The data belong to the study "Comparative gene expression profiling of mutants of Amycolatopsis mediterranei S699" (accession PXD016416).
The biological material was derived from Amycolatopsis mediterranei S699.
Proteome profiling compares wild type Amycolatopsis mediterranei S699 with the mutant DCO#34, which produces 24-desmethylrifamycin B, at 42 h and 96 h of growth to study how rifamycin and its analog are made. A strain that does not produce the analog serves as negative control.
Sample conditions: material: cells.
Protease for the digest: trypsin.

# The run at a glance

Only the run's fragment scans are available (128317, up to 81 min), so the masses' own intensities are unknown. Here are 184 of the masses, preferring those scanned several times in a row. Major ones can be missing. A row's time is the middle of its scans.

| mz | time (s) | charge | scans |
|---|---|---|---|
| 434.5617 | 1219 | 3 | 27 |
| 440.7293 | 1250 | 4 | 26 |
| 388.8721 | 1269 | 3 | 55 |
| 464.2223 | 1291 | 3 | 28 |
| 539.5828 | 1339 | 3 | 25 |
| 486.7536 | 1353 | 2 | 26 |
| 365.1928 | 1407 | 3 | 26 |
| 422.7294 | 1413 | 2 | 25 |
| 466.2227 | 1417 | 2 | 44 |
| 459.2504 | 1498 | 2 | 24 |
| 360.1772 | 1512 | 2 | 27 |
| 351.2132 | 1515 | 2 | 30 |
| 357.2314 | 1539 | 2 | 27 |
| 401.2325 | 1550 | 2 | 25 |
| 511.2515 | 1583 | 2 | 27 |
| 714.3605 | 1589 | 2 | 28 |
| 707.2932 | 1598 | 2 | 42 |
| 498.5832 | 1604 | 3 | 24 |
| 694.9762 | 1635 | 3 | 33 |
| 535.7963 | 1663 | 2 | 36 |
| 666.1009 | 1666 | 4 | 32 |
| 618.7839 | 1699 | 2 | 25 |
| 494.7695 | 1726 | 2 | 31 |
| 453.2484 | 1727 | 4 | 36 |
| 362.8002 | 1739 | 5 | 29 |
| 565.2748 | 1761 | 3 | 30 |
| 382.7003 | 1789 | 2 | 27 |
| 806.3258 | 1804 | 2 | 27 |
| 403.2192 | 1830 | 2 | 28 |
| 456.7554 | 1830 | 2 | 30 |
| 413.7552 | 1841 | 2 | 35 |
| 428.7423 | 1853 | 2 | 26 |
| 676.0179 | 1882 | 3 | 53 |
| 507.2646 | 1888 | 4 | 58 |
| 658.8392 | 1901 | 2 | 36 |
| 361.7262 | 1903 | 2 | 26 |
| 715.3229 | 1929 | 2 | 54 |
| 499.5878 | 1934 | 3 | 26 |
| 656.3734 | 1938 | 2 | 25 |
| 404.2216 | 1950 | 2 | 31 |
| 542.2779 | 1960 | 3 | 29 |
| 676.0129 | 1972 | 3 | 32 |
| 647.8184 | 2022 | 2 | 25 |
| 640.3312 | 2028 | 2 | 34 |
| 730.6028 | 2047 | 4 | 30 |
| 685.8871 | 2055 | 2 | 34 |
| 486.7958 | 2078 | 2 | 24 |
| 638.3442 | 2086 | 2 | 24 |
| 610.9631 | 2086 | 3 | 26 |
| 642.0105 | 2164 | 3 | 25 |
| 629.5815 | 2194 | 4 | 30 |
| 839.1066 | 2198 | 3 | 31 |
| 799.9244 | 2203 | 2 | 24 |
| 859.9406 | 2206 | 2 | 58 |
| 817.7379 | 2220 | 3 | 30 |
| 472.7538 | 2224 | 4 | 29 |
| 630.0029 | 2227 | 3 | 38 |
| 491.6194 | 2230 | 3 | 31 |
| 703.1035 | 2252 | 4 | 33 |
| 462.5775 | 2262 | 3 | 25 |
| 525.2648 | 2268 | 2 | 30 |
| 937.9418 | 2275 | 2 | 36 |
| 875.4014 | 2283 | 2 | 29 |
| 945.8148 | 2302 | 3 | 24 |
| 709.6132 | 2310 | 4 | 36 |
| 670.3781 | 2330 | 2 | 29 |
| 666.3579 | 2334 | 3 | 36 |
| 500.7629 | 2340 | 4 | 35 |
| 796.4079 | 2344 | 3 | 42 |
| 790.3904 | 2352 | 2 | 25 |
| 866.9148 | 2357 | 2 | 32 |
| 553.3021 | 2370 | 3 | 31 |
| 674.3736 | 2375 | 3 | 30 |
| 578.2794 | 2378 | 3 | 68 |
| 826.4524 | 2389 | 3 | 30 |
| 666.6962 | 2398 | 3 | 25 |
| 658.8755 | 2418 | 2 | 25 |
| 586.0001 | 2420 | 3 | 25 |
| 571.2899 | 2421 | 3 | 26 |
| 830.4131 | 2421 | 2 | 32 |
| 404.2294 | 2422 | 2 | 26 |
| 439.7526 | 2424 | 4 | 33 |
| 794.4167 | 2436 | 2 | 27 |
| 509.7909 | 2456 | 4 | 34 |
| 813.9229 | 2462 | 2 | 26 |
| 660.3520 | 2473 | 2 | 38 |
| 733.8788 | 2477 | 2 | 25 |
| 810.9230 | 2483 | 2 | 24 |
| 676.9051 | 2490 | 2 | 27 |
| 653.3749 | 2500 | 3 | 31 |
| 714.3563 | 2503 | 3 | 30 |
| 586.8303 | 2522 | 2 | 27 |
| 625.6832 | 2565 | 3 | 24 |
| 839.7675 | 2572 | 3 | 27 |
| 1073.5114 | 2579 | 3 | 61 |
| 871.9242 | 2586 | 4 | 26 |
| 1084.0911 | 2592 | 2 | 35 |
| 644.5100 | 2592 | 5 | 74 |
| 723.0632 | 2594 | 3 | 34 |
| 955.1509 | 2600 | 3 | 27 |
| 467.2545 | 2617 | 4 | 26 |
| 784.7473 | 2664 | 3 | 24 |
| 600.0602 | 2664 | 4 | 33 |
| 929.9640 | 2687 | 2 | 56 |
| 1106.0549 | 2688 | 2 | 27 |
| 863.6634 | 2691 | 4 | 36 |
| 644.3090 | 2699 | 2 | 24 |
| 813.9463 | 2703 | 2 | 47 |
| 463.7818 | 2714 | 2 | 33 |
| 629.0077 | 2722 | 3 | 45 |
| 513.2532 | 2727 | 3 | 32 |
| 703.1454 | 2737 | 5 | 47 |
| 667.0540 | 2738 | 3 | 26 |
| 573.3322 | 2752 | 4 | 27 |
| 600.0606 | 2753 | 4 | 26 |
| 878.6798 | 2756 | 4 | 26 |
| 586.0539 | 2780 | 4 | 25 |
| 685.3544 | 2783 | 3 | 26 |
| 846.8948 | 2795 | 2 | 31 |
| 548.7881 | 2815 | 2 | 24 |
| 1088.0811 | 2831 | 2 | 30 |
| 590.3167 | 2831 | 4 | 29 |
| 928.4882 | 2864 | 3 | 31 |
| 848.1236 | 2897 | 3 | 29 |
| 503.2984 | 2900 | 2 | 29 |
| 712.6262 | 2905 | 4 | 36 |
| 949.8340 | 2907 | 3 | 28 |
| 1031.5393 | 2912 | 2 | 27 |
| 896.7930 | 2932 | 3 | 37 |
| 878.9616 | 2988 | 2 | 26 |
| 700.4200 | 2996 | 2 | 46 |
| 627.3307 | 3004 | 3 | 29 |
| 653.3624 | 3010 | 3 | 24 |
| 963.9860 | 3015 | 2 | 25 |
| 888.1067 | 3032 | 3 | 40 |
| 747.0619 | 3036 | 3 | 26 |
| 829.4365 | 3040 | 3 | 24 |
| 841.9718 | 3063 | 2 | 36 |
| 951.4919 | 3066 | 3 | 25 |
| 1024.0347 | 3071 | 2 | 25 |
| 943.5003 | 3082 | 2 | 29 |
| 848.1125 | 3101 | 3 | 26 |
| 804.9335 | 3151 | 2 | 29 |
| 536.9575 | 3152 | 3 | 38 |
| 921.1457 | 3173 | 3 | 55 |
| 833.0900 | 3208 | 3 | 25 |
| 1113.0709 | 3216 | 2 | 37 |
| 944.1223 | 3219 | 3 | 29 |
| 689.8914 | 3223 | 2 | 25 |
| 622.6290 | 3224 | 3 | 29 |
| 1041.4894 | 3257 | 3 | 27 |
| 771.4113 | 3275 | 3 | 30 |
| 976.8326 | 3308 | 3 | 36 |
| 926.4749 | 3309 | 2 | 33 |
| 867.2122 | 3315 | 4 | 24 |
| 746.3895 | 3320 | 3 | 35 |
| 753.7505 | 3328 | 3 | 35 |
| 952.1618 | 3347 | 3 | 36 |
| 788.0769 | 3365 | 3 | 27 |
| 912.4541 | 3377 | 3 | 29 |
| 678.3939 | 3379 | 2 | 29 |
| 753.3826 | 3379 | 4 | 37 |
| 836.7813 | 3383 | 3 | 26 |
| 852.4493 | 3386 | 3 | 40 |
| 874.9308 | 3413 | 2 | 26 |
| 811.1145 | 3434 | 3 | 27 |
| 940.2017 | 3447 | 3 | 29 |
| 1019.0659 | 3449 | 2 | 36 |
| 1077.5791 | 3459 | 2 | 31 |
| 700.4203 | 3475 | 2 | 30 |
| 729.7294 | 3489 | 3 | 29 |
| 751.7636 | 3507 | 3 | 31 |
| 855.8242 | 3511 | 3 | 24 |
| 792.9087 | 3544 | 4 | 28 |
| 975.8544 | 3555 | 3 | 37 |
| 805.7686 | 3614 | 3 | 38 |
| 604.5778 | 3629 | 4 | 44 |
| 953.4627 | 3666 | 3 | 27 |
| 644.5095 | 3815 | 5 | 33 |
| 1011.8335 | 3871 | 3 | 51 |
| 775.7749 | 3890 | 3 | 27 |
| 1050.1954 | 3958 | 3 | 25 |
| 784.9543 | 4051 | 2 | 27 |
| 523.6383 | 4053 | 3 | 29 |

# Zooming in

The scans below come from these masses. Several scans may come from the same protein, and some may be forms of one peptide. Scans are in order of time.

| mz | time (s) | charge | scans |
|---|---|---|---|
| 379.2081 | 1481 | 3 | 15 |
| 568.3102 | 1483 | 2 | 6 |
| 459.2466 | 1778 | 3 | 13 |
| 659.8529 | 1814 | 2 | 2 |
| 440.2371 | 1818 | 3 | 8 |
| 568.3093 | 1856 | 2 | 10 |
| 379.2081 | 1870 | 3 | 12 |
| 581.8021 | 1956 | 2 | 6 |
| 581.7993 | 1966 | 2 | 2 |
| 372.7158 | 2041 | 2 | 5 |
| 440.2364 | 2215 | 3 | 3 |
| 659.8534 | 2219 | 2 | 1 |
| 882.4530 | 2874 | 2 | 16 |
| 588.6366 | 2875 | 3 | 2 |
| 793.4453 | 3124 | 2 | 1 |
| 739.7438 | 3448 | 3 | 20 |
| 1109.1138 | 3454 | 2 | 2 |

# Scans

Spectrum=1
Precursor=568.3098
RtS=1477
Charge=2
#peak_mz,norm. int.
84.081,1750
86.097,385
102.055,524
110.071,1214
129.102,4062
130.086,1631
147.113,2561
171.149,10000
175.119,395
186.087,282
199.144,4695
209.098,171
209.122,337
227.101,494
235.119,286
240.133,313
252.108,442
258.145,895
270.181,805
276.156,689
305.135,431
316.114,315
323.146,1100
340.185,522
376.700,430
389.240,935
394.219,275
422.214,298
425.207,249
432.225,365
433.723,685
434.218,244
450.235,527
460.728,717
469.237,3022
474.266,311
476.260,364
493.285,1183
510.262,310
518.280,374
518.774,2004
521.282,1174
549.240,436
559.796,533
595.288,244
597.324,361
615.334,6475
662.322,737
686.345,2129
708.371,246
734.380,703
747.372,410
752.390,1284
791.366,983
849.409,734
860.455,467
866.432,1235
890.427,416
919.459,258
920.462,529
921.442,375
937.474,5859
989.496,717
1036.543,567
Leading candidate: VVANHPELEK - 0.99
Annotation: y1 at 147.113, y2 at 276.156, y3 at 389.240, y4 at 518.280, y5 at 615.334, y6 at 752.390, y6 2+ at 376.700, y7 at 866.432, y7 2+ at 433.723, y8 at 937.474, y8 2+ at 469.237, y9 at 1036.543, y9 2+ at 518.774, b2 at 199.144, b3 at 270.181, b5 at 521.282, b7 at 747.372, b8 at 860.455, b9 at 989.496, y1-H2O at 129.102, y1-NH3 at 130.086, y2-H2O at 258.145, y5-H2O at 597.324, y6-H2O at 734.380, y7-NH3 at 849.409, y7-NH3 2+ at 425.207, y8-H2O at 919.459, y8-NH3 at 920.462, y8-NH3 2+ at 460.728, y9-NH3 2+ at 510.262, b8-NH3 2+ at 422.214, a2 at 171.149, a5 at 493.285, prec-NH3 2+ at 559.796, internal AN at 186.087, internal PE at 227.101, internal HP at 235.119, internal NH at 252.108, internal ANH at 323.146, internal PEL at 340.185, Imm-K-NH3 at 84.081, Imm-L/I at 86.097, Imm-E at 102.055, Imm-H at 110.071

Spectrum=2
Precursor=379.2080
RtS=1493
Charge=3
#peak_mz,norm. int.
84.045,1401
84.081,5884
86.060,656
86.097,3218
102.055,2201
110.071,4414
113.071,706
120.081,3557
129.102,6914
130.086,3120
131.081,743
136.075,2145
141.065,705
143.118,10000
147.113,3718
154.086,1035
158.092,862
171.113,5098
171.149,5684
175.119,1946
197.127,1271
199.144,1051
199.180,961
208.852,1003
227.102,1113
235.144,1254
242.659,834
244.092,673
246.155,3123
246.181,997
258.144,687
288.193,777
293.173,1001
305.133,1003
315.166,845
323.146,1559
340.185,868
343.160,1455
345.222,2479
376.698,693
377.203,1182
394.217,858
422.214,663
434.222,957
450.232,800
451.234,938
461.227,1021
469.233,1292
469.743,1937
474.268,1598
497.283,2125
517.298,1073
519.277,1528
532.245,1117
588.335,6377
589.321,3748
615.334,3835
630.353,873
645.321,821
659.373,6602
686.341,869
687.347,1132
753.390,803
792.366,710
The same neutral mass as scan 1, at another charge and at about the same time. Shared peaks include scan 1's b2, y1, y5, y6 2+ and y8 2+.
Leading candidate: VVANHPELEK - 0.90
Annotation: y1 at 147.113, y5 at 615.334, y6 2+ at 376.698, y8 2+ at 469.233, b2 at 199.144, y1-H2O at 129.102, y1-NH3 at 130.086, y2-H2O at 258.144, b8-NH3 2+ at 422.214, a2 at 171.149, internal ANH at 323.146, internal PEL at 340.185, Imm-E-H2O at 84.045, Imm-K-NH3 at 84.081, Imm-L/I at 86.097, Imm-E at 102.055, Imm-H at 110.071

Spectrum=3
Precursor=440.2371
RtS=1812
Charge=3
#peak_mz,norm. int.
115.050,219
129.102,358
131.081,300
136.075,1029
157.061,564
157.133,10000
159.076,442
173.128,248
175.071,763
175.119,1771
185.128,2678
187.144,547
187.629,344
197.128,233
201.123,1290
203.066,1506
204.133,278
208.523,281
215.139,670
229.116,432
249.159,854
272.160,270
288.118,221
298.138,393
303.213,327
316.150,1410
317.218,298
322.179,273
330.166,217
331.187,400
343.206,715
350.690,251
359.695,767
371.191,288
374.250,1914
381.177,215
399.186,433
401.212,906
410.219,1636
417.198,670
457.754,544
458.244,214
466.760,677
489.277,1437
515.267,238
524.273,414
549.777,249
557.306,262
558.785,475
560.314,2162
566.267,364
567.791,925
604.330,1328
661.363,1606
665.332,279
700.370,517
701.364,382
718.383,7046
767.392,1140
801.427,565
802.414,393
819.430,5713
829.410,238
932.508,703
Leading candidate: ALSDLTGTADAKR - 0.99
Annotation: y1 at 175.119, y2 at 303.213, y3 at 374.250, y3 2+ at 187.629, y4 at 489.277, y5 at 560.314, y6 at 661.363, y6 2+ at 331.187, y7 at 718.383, y7 2+ at 359.695, y8 at 819.430, y8 2+ at 410.219, y9 at 932.508, y9 2+ at 466.760, y10 2+ at 524.273, y11 2+ at 567.791, b2 at 185.128, b3 at 272.160, y6-H2O 2+ at 322.179, y7-H2O at 700.370, y7-H2O 2+ at 350.690, y8-H2O at 801.427, y8-H2O 2+ at 401.212, y9-H2O 2+ at 457.754, y9-NH3 2+ at 458.244, y10-H2O 2+ at 515.267, y11-H2O 2+ at 558.785, a2 at 157.133, internal TG-CO at 131.081, internal TG at 159.076, internal LS-CO at 173.128, internal SD-CO at 175.071, internal LT-CO at 187.144, internal LT-H2O at 197.128, internal LS at 201.123, internal SD at 203.066, internal LT at 215.139, internal DL at 229.116, internal TAD at 288.118, internal LSD-H2O at 298.138, internal LSD at 316.150, internal DLT at 330.166, internal SDLT at 417.198
Further peaks fit a co-eluting peptide: NHGSVAVVVDPAR, 3+, precursor 440.91. Ions: y3 at 343.206, y5 at 557.306, b6 at 566.267, b7 at 665.332

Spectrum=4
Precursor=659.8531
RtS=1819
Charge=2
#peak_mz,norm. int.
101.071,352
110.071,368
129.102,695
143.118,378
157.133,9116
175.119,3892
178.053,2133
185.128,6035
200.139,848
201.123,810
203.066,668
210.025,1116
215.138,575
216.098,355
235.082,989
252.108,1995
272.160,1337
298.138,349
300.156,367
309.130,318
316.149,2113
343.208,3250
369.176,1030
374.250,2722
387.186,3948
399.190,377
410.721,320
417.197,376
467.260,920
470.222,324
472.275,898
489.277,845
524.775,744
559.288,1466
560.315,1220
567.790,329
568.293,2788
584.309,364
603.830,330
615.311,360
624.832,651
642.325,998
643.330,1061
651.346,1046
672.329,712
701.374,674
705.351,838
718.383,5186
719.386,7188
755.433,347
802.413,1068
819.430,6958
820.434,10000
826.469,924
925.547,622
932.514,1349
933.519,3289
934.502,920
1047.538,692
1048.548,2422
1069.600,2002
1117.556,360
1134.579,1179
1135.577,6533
Same neutral mass as scan 3, at another charge and at about the same time. The peaks in common include that scan's y1, y3, y4, y5, y7, y8, y9 and y11 2+.
Leading candidate: ALSDLTGTADAKR - 0.99
Annotation: y1 at 175.119, y3 at 374.250, y4 at 489.277, y5 at 560.315, y7 at 718.383, y8 at 819.430, y9 at 932.514, y10 at 1047.538, y11 at 1134.579, y11 2+ at 567.790, b2 at 185.128, b3 at 272.160, b4 at 387.186, y11-NH3 at 1117.556, b4-H2O at 369.176, a2 at 157.133, internal AK at 200.139, internal LS at 201.123, internal SD at 203.066, internal LT at 215.138, internal LSD-H2O at 298.138, internal LSD at 316.149, internal SDLT at 417.197

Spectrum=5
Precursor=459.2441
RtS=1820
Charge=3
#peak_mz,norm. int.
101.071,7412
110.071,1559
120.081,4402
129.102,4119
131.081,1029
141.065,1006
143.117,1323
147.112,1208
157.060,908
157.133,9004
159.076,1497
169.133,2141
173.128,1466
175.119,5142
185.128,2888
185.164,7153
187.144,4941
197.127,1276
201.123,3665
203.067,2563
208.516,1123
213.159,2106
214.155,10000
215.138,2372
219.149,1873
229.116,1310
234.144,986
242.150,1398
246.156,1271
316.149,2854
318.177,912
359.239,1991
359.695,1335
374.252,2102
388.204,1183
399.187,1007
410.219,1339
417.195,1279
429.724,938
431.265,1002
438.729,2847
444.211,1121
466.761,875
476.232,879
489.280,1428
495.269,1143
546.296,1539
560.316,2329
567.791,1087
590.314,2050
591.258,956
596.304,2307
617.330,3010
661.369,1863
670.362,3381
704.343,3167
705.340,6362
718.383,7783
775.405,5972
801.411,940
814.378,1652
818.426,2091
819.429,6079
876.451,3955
Leading candidate: ALSDLTGTAD[Carbamidomethyl]AKR - 0.30 or ALSD[Carbamidomethyl]LTGTADAKR - 0.25 or [Carbamidomethyl]-ALSDLTGTADAKR - 0.15 or another sequence or form - 0.30
Positional isomers that this scan does not fully resolve.
Annotation (top candidate): y1 at 175.119, y3 at 374.252, y4 at 546.296, y5 at 617.330, y6 at 718.383, y6 2+ at 359.695, y7 at 775.405, y7 2+ at 388.204, y8 at 876.451, y8 2+ at 438.729, y9 2+ at 495.269, y11 2+ at 596.304, b2 at 185.128, y8-H2O 2+ at 429.724, a2 at 157.133, internal LSD at 316.149, internal SDLT at 417.195

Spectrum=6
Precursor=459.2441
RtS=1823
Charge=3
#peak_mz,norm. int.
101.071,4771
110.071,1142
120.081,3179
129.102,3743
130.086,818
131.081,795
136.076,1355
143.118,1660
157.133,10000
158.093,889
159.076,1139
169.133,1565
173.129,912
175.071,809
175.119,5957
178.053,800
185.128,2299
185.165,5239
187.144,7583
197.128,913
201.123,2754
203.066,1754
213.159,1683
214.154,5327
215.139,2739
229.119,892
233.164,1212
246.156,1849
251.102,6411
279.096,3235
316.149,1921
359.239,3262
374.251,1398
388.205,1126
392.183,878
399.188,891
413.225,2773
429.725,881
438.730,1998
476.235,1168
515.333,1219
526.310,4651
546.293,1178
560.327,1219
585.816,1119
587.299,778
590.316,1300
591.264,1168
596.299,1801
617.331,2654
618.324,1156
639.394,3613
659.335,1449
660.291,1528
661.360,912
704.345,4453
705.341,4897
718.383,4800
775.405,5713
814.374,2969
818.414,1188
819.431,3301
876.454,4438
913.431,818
Relative to scan 4, the neutral mass is about 57.02 Da heavier. Shared peaks include that scan's b2, y1 and y3. Shifted by that mass, divided by the ion's charge: that scan's y4 to 546.293, y5 to 617.331, y7 to 775.405, y8 to 876.454, y11 2+ to 596.299.
Leading candidate: ALSDLTGTAD[Carbamidomethyl]AKR - 0.90
Annotation: y1 at 175.119, y3 at 374.251, y4 at 546.293, y5 at 617.331, y6 at 718.383, y7 at 775.405, y7 2+ at 388.205, y8 at 876.454, y8 2+ at 438.730, y11 2+ at 596.299, b2 at 185.128, y1-NH3 at 158.093, y8-H2O 2+ at 429.725, y11-H2O 2+ at 587.299, a2 at 157.133, internal LSD at 316.149

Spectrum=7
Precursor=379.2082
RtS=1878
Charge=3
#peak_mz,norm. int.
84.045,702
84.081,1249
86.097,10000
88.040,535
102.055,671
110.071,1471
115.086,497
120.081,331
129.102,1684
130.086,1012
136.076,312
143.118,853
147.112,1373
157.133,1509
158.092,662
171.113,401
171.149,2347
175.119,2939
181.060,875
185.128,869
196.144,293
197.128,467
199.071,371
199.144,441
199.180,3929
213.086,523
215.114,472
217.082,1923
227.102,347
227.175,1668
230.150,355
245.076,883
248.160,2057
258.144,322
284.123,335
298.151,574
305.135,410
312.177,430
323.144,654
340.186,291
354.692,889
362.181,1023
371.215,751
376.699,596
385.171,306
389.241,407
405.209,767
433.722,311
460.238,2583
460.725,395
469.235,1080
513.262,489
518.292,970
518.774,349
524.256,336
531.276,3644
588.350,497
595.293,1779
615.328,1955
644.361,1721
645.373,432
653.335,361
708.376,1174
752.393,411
Same precursor as scan 2, but 6 min later. The peaks in common include scan 2's b2, y1, y5, y6 2+ and y8 2+.
Leading candidate: VVANHPELEK - 0.99
Annotation: y1 at 147.112, y3 at 389.241, y4 at 518.292, y5 at 615.328, y6 at 752.393, y6 2+ at 376.699, y7 2+ at 433.722, y8 2+ at 469.235, y9 2+ at 518.774, b2 at 199.144, y1-H2O at 129.102, y1-NH3 at 130.086, y2-H2O at 258.144, y8-H2O 2+ at 460.238, y8-NH3 2+ at 460.725, a2 at 171.149, internal ANH at 323.144, internal PEL at 340.186, Imm-E-H2O at 84.045, Imm-K-NH3 at 84.081, Imm-L/I at 86.097, Imm-E at 102.055, Imm-H at 110.071

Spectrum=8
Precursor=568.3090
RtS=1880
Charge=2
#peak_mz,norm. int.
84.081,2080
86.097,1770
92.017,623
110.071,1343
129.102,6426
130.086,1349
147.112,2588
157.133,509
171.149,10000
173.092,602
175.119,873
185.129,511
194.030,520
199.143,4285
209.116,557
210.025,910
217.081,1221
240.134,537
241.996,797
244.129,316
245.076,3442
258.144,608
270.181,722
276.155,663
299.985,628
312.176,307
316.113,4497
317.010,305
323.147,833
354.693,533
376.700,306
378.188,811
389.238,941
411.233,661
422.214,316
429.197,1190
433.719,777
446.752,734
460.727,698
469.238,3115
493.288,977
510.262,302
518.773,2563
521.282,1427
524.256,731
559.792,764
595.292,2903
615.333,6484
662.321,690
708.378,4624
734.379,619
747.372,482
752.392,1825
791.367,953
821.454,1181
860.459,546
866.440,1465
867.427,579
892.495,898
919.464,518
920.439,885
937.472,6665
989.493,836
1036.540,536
Same neutral mass as scan 7, at another charge and at about the same time. Recurring here: scan 7's y1, y3, y5, y6, y6 2+, y7 2+, y8 2+ and y9 2+.
Leading candidate: VVANHPELEK - 0.99
Annotation: y1 at 147.112, y2 at 276.155, y3 at 389.238, y5 at 615.333, y6 at 752.392, y6 2+ at 376.700, y7 at 866.440, y7 2+ at 433.719, y8 at 937.472, y8 2+ at 469.238, y9 at 1036.540, y9 2+ at 518.773, b2 at 199.143, b3 at 270.181, b5 at 521.282, b7 at 747.372, b8 at 860.459, b9 at 989.493, y1-H2O at 129.102, y1-NH3 at 130.086, y2-H2O at 258.144, y6-H2O at 734.379, y8-H2O at 919.464, y8-NH3 at 920.439, y8-NH3 2+ at 460.727, y9-NH3 2+ at 510.262, a2 at 171.149, a5 at 493.288, prec-NH3 2+ at 559.792, internal ANH at 323.147, internal VANH at 422.214, Imm-K-NH3 at 84.081, Imm-L/I at 86.097, Imm-H at 110.071

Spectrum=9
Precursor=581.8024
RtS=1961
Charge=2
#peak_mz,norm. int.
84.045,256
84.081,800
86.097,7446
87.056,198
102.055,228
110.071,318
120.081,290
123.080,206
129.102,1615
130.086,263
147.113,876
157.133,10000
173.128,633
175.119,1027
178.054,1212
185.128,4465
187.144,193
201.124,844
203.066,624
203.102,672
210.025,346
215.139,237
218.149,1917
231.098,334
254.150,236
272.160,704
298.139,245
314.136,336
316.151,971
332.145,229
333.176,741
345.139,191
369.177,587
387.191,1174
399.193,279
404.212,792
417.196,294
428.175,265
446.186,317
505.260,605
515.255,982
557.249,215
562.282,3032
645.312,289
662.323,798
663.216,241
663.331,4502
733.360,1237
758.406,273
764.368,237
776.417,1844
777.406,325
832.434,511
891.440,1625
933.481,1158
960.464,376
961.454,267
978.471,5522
Relative to scan 3, the neutral mass is about 156.10 Da lighter. The peaks in common include scan 3's b2 and b3. Moved by the same mass: scan 3's y2 to 147.113 (y1 here), y3 to 218.149 (y2 here), y4 to 333.176 (y3 here), y5 to 404.212 (y4 here), y6 to 505.260 (y5 here).
Leading candidate: ALSDLTGTADAK - 0.99
Annotation: y1 at 147.113, y2 at 218.149, y3 at 333.176, y4 at 404.212, y5 at 505.260, y6 at 562.282, y7 at 663.331, y8 at 776.417, y9 at 891.440, y10 at 978.471, b2 at 185.128, b3 at 272.160, b4 at 387.191, y1-H2O at 129.102, y1-NH3 at 130.086, y2-NH3 at 201.124, y3-NH3 at 316.151, y8-H2O at 758.406, y10-H2O at 960.464, y10-NH3 at 961.454, b3-H2O at 254.150, b4-H2O at 369.177, a2 at 157.133, internal LT-CO at 187.144, internal SD at 203.066, internal LT at 215.139, internal GTAD at 345.139, internal SDLT at 417.196, Imm-K-NH3 at 84.081, Imm-L/I at 86.097

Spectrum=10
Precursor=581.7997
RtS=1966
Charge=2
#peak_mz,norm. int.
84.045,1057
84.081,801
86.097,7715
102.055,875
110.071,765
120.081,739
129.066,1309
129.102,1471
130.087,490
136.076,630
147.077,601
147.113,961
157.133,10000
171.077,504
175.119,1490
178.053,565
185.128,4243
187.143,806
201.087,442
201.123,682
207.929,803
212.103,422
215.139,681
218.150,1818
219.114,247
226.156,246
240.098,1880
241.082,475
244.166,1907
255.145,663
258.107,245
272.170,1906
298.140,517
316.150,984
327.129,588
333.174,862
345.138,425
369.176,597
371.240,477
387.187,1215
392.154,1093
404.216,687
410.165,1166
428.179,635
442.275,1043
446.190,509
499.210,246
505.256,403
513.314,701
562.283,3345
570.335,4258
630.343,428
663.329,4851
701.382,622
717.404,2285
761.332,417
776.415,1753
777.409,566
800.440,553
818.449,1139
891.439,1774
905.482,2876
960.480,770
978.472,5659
Same precursor as scan 9 and at about the same time. The peaks in common include that scan's y3, y4, y5, y6, y7, y8, y9 and y10.
Leading candidate: ALSDLTGTADAK - 0.99
Annotation: y1 at 147.113, y2 at 218.150, y3 at 333.174, y4 at 404.216, y5 at 505.256, y6 at 562.283, y7 at 663.329, y8 at 776.415, y9 at 891.439, y10 at 978.472, b2 at 185.128, b4 at 387.187, y1-H2O at 129.102, y1-NH3 at 130.087, y2-NH3 at 201.123, y3-NH3 at 316.150, b4-H2O at 369.176, a2 at 157.133, a3 at 244.166, internal LT-CO at 187.143, internal LT at 215.139, internal ADA at 258.107, internal GTAD at 345.138, Imm-K-NH3 at 84.081, Imm-L/I at 86.097

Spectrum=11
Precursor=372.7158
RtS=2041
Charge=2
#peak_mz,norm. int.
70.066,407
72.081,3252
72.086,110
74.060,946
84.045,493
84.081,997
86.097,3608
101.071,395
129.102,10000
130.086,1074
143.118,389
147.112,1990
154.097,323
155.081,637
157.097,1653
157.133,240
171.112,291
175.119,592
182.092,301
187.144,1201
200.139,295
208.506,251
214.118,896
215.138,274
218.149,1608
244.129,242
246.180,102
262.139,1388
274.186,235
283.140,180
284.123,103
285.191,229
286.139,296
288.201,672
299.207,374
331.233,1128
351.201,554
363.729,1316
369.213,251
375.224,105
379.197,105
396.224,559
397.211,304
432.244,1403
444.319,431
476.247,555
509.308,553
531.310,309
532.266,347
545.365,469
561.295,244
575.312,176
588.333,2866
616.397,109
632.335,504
Leading candidate: GVGVGLDK - 0.99
Annotation: y1 at 147.112, y2 at 262.139, y3 at 375.224, y4 at 432.244, y5 at 531.310, y6 at 588.333, b2 at 157.097, b3 at 214.118, y1-NH3 at 130.086, y2-H2O at 244.129, a2 at 129.102, internal GL-CO at 143.118, internal GL at 171.112, internal GLD at 286.139, Imm-V at 72.081, Imm-K-NH3 at 84.081, Imm-L/I at 86.097

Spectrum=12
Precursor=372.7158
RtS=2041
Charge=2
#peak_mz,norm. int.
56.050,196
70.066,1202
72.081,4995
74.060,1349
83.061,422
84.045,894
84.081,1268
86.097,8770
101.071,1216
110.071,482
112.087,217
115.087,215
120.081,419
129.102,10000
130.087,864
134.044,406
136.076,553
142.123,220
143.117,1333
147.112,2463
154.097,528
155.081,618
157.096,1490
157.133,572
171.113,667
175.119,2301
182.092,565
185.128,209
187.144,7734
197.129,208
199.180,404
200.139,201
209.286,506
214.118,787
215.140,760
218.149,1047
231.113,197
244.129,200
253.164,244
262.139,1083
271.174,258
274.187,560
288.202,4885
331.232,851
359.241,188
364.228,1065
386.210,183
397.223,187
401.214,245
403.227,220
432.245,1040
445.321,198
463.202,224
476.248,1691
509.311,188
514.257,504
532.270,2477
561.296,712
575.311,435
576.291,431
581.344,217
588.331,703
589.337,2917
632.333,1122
The same precursor as scan 11 and at about the same time. Shared peaks include that scan's b2, b3, y1, y2, y4 and y6.
Leading candidate: GVGVGLDK - 0.98
Annotation: y1 at 147.112, y2 at 262.139, y4 at 432.245, y6 at 588.331, b2 at 157.096, b3 at 214.118, y1-NH3 at 130.087, y2-H2O at 244.129, a2 at 129.102, internal GL-CO at 143.117, internal GL at 171.113, Imm-V at 72.081, Imm-K-NH3 at 84.081, Imm-L/I at 86.097

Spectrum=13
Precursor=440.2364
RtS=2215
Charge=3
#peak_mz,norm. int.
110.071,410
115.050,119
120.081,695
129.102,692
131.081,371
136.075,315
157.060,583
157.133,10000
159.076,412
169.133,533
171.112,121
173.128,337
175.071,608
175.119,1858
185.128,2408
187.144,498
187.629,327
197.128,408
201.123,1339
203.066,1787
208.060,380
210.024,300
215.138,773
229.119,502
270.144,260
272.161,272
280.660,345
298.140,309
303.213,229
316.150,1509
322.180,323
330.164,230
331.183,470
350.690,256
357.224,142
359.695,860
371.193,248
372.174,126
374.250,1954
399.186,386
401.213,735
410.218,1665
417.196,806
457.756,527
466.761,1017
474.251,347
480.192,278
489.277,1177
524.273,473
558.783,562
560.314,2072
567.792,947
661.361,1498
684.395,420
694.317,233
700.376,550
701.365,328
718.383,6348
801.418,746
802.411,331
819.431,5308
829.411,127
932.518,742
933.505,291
The same precursor as scan 3, but 7 min later. The peaks in common include scan 3's y7, y7 2+, y8, y8 2+, y9, y9 2+, y10 2+ and y11 2+.
Leading candidate: ALSDLTGTADAKR - 0.99
Annotation: y1 at 175.119, y2 at 303.213, y3 at 374.250, y3 2+ at 187.629, y4 at 489.277, y5 at 560.314, y5 2+ at 280.660, y6 at 661.361, y6 2+ at 331.183, y7 at 718.383, y7 2+ at 359.695, y8 at 819.431, y8 2+ at 410.218, y9 at 932.518, y9 2+ at 466.761, y10 2+ at 524.273, y11 2+ at 567.792, b2 at 185.128, b3 at 272.161, y3-NH3 at 357.224, y6-H2O 2+ at 322.180, y7-H2O at 700.376, y7-H2O 2+ at 350.690, y8-H2O at 801.418, y8-NH3 at 802.411, y8-H2O 2+ at 401.213, y9-H2O 2+ at 457.756, y11-H2O 2+ at 558.783, a2 at 157.133, internal TG-CO at 131.081, internal TG at 159.076, internal LS-CO at 173.128, internal SD-CO at 175.071, internal LT-CO at 187.144, internal LT-H2O at 197.128, internal LS at 201.123, internal SD at 203.066, internal LT at 215.138, internal DL at 229.119, internal LSD-H2O at 298.140, internal LSD at 316.150, internal DLT at 330.164, internal SDLT at 417.196

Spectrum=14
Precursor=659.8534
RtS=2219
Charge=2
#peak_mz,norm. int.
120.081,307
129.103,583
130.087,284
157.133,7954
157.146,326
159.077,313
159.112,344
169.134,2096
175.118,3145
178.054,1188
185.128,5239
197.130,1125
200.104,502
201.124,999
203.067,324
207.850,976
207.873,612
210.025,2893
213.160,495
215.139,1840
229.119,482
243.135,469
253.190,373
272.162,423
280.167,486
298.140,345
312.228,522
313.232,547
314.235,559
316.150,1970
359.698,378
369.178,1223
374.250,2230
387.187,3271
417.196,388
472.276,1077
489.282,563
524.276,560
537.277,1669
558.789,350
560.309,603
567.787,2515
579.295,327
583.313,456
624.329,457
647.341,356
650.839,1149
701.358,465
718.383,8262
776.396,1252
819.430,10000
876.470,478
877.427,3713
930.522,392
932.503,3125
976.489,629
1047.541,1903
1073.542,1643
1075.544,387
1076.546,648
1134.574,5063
The same precursor as scan 4, but 7 min later. Shared peaks include that scan's y4, y5, y7, y8, y9, y10, y11 and y11 2+.
Leading candidate: ALSDLTGTADAKR - 0.99
Annotation: y1 at 175.118, y3 at 374.250, y4 at 489.282, y5 at 560.309, y7 at 718.383, y7 2+ at 359.698, y8 at 819.430, y9 at 932.503, y10 at 1047.541, y10 2+ at 524.276, y11 at 1134.574, y11 2+ at 567.787, y12 2+ at 624.329, b2 at 185.128, b3 at 272.162, b4 at 387.187, y7-NH3 at 701.358, y11-H2O 2+ at 558.789, b4-H2O at 369.178, b6-H2O at 583.313, a2 at 157.133, prec-H2O 2+ at 650.839, internal TG at 159.077, internal LT-H2O at 197.130, internal LS at 201.124, internal SD at 203.067, internal LT at 215.139, internal DL at 229.119, internal LSD-H2O at 298.140, internal LSD at 316.150, internal SDLT at 417.196

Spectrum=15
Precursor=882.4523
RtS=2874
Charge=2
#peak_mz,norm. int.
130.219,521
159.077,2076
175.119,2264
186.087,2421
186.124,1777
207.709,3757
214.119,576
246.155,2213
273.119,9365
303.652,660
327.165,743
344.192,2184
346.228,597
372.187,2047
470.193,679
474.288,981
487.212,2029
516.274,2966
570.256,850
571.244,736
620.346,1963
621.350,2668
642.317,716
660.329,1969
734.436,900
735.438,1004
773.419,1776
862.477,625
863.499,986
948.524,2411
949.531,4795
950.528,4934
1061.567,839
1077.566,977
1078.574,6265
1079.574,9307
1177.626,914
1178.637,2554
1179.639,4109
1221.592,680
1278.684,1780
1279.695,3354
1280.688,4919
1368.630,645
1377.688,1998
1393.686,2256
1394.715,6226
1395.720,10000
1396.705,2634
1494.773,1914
Leading candidate: TGNVDTVESQLFQVAR - 0.99
Annotation: y1 at 175.119, y2 at 246.155, y5 at 620.346, y8 at 948.524, y9 at 1077.566, b2 at 159.077, b3 at 273.119, b4 at 372.187, b5 at 487.212, b5-NH3 at 470.193, b6-H2O at 570.256, a4 at 344.192

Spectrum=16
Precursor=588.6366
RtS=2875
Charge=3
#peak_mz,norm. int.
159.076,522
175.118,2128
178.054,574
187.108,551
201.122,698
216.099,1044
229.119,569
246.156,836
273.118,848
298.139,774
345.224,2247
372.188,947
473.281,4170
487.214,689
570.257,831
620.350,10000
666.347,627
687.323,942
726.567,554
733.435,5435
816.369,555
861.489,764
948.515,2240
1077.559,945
Same neutral mass as scan 15, in a different charge state and at about the same time. Shared peaks include scan 15's b3, b4, b5, y1, y2, y5, y8 and y9.
Leading candidate: TGNVDTVESQLFQVAR - 0.99
Annotation: y1 at 175.118, y2 at 246.156, y3 at 345.224, y4 at 473.281, y5 at 620.350, y6 at 733.435, y7 at 861.489, y8 at 948.515, y9 at 1077.559, b2 at 159.076, b3 at 273.118, b4 at 372.188, b5 at 487.214, b7 at 687.323, b8 at 816.369, b6-H2O at 570.257, internal TV at 201.122, internal SQ at 216.099, internal VE at 229.119

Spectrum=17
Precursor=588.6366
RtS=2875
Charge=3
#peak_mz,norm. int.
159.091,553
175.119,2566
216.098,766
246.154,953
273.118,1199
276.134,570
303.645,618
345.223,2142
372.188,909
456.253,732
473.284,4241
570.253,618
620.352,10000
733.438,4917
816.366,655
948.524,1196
The same precursor as scan 16 and at about the same time. Recurring here: scan 16's b8, y1, y2, y3, y4, y5, y6 and y8.
Leading candidate: TGNVDTVESQLFQVAR - 0.99
Annotation: y1 at 175.119, y2 at 246.154, y3 at 345.223, y4 at 473.284, y5 at 620.352, y6 at 733.438, y8 at 948.524, b3 at 273.118, b4 at 372.188, b8 at 816.366, y4-NH3 at 456.253, b6-H2O at 570.253, internal SQ at 216.098, internal FQ at 276.134

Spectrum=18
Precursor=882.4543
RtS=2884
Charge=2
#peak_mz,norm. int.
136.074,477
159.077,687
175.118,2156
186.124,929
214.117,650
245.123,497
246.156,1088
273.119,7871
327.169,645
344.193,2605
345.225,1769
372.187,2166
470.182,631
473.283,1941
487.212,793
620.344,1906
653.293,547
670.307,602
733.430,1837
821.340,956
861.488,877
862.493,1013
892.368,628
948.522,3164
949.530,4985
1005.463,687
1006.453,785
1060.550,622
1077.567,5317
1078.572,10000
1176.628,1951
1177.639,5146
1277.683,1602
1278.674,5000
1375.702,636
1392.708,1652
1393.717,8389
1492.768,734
The same precursor as scan 15 and at about the same time. The peaks in common include that scan's b3, b4, b5, y1, y2, y5, y8 and y9.
Leading candidate: TGNVDTVESQLFQVAR - 0.99
Annotation: y1 at 175.118, y2 at 246.156, y3 at 345.225, y4 at 473.283, y5 at 620.344, y6 at 733.430, y7 at 861.488, y8 at 948.522, y9 at 1077.567, y10 at 1176.628, y11 at 1277.683, y12 at 1392.708, b2 at 159.077, b3 at 273.119, b4 at 372.187, b5 at 487.212, y9-NH3 at 1060.550, y12-NH3 at 1375.702, b5-NH3 at 470.182, b7-NH3 at 670.307, a3 at 245.123, a4 at 344.193, internal NV-CO at 186.124, internal NV at 214.117

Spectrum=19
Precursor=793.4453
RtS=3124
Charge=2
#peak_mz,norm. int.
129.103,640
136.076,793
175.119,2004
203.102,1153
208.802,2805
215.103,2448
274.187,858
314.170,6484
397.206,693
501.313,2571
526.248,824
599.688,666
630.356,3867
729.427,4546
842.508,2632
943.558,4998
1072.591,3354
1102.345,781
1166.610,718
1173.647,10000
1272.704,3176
Leading candidate: VDVVTETLVEQVVR - 0.99
Annotation: y1 at 175.119, y2 at 274.187, y4 at 501.313, y5 at 630.356, y6 at 729.427, y7 at 842.508, y8 at 943.558, y9 at 1072.591, y10 at 1173.647, y11 at 1272.704, b2 at 215.103, b3 at 314.170

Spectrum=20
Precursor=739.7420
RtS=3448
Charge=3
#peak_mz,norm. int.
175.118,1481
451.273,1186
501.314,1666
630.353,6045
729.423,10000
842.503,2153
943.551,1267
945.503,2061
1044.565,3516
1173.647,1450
Compared with scan 19, the neutral mass is about 631.33 Da heavier. Recurring here: scan 19's y1, y4, y5, y6, y7, y8 and y10. Shifted by that mass: that scan's b3 to 945.503 (b9 here).
Leading candidate: GLFADKVDVVTETLVEQVVR - 0.90
Annotation: y1 at 175.118, y4 at 501.314, y5 at 630.353, y6 at 729.423, y7 at 842.503, y8 at 943.551, y10 at 1173.647, b9 at 945.503, b10 at 1044.565

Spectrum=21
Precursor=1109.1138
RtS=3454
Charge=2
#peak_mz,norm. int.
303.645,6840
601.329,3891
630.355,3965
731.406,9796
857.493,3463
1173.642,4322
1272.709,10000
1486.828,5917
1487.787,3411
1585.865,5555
Compared with scan 19, the neutral mass is about 631.34 Da heavier. Recurring here: that scan's y5, y10 and y11.
Leading candidate: GLFADKVDVVTETLVEQVVR - 0.90
Annotation: y5 at 630.355, y10 at 1173.642, y11 at 1272.709, y14 at 1585.865, y15 2+ at 857.493, b7 at 731.406

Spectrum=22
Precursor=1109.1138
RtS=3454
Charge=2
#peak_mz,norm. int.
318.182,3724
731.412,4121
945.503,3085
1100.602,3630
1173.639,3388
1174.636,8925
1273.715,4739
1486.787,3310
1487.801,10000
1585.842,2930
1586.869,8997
Leading candidate: GLFADKVDVVTETLVEQVVR - 0.60 or another sequence or form - 0.40
Annotation: y10 at 1173.639, y13 at 1486.787, b3 at 318.182, b7 at 731.412, b9 at 945.503, prec-NH3 2+ at 1100.602

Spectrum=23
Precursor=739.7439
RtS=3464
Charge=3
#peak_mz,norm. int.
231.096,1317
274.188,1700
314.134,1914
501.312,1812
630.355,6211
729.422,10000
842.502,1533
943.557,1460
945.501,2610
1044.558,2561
Same precursor as scan 20 and at about the same time. Recurring here: that scan's b9, b10, y4, y5, y6, y7 and y8.
Leading candidate: GLFADKVDVVTETLVEQVVR - 0.90
Annotation: y2 at 274.188, y4 at 501.312, y5 at 630.355, y6 at 729.422, y7 at 842.502, y8 at 943.557, b9 at 945.501, b10 at 1044.558, internal TE at 231.096

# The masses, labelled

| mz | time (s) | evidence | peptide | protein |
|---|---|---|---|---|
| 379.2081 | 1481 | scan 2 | VVANHPELEK | atpH |
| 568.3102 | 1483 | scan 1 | VVANHPELEK | atpH |
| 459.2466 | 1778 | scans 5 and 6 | ALSDLTGTAD[Carbamidomethyl]AKR | atpH |
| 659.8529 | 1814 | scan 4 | ALSDLTGTADAKR | atpH |
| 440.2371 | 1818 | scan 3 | ALSDLTGTADAKR | atpH |
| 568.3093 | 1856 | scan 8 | VVANHPELEK | atpH |
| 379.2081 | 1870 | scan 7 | VVANHPELEK | atpH |
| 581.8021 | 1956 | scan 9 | ALSDLTGTADAK | atpH |
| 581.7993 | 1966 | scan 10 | ALSDLTGTADAK | atpH |
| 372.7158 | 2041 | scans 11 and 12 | GVGVGLDK | atpH |
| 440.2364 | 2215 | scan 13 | ALSDLTGTADAKR | atpH |
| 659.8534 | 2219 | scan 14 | ALSDLTGTADAKR | atpH |
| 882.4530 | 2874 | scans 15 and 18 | TGNVDTVESQLFQVAR | atpH |
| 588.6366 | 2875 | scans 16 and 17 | TGNVDTVESQLFQVAR | atpH |
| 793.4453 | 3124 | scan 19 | VDVVTETLVEQVVR | atpH |
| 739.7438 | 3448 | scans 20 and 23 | GLFADKVDVVTETLVEQVVR | atpH |
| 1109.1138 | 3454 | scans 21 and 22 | GLFADKVDVVTETLVEQVVR | atpH |

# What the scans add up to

- Scans 1, 2, 3, 4, 6, 7, 8, 9, 10, 11, 12, 13, 14, 15, 16, 17, 18, 19, 20, 21 and 23: 7 peptides of ATP synthase subunit delta (atpH, A0A9R0P4Z2). These scans cover residues 116-154, 159-178 and 184-191 of its 274 residues. Scans 5 and 22 may belong here too.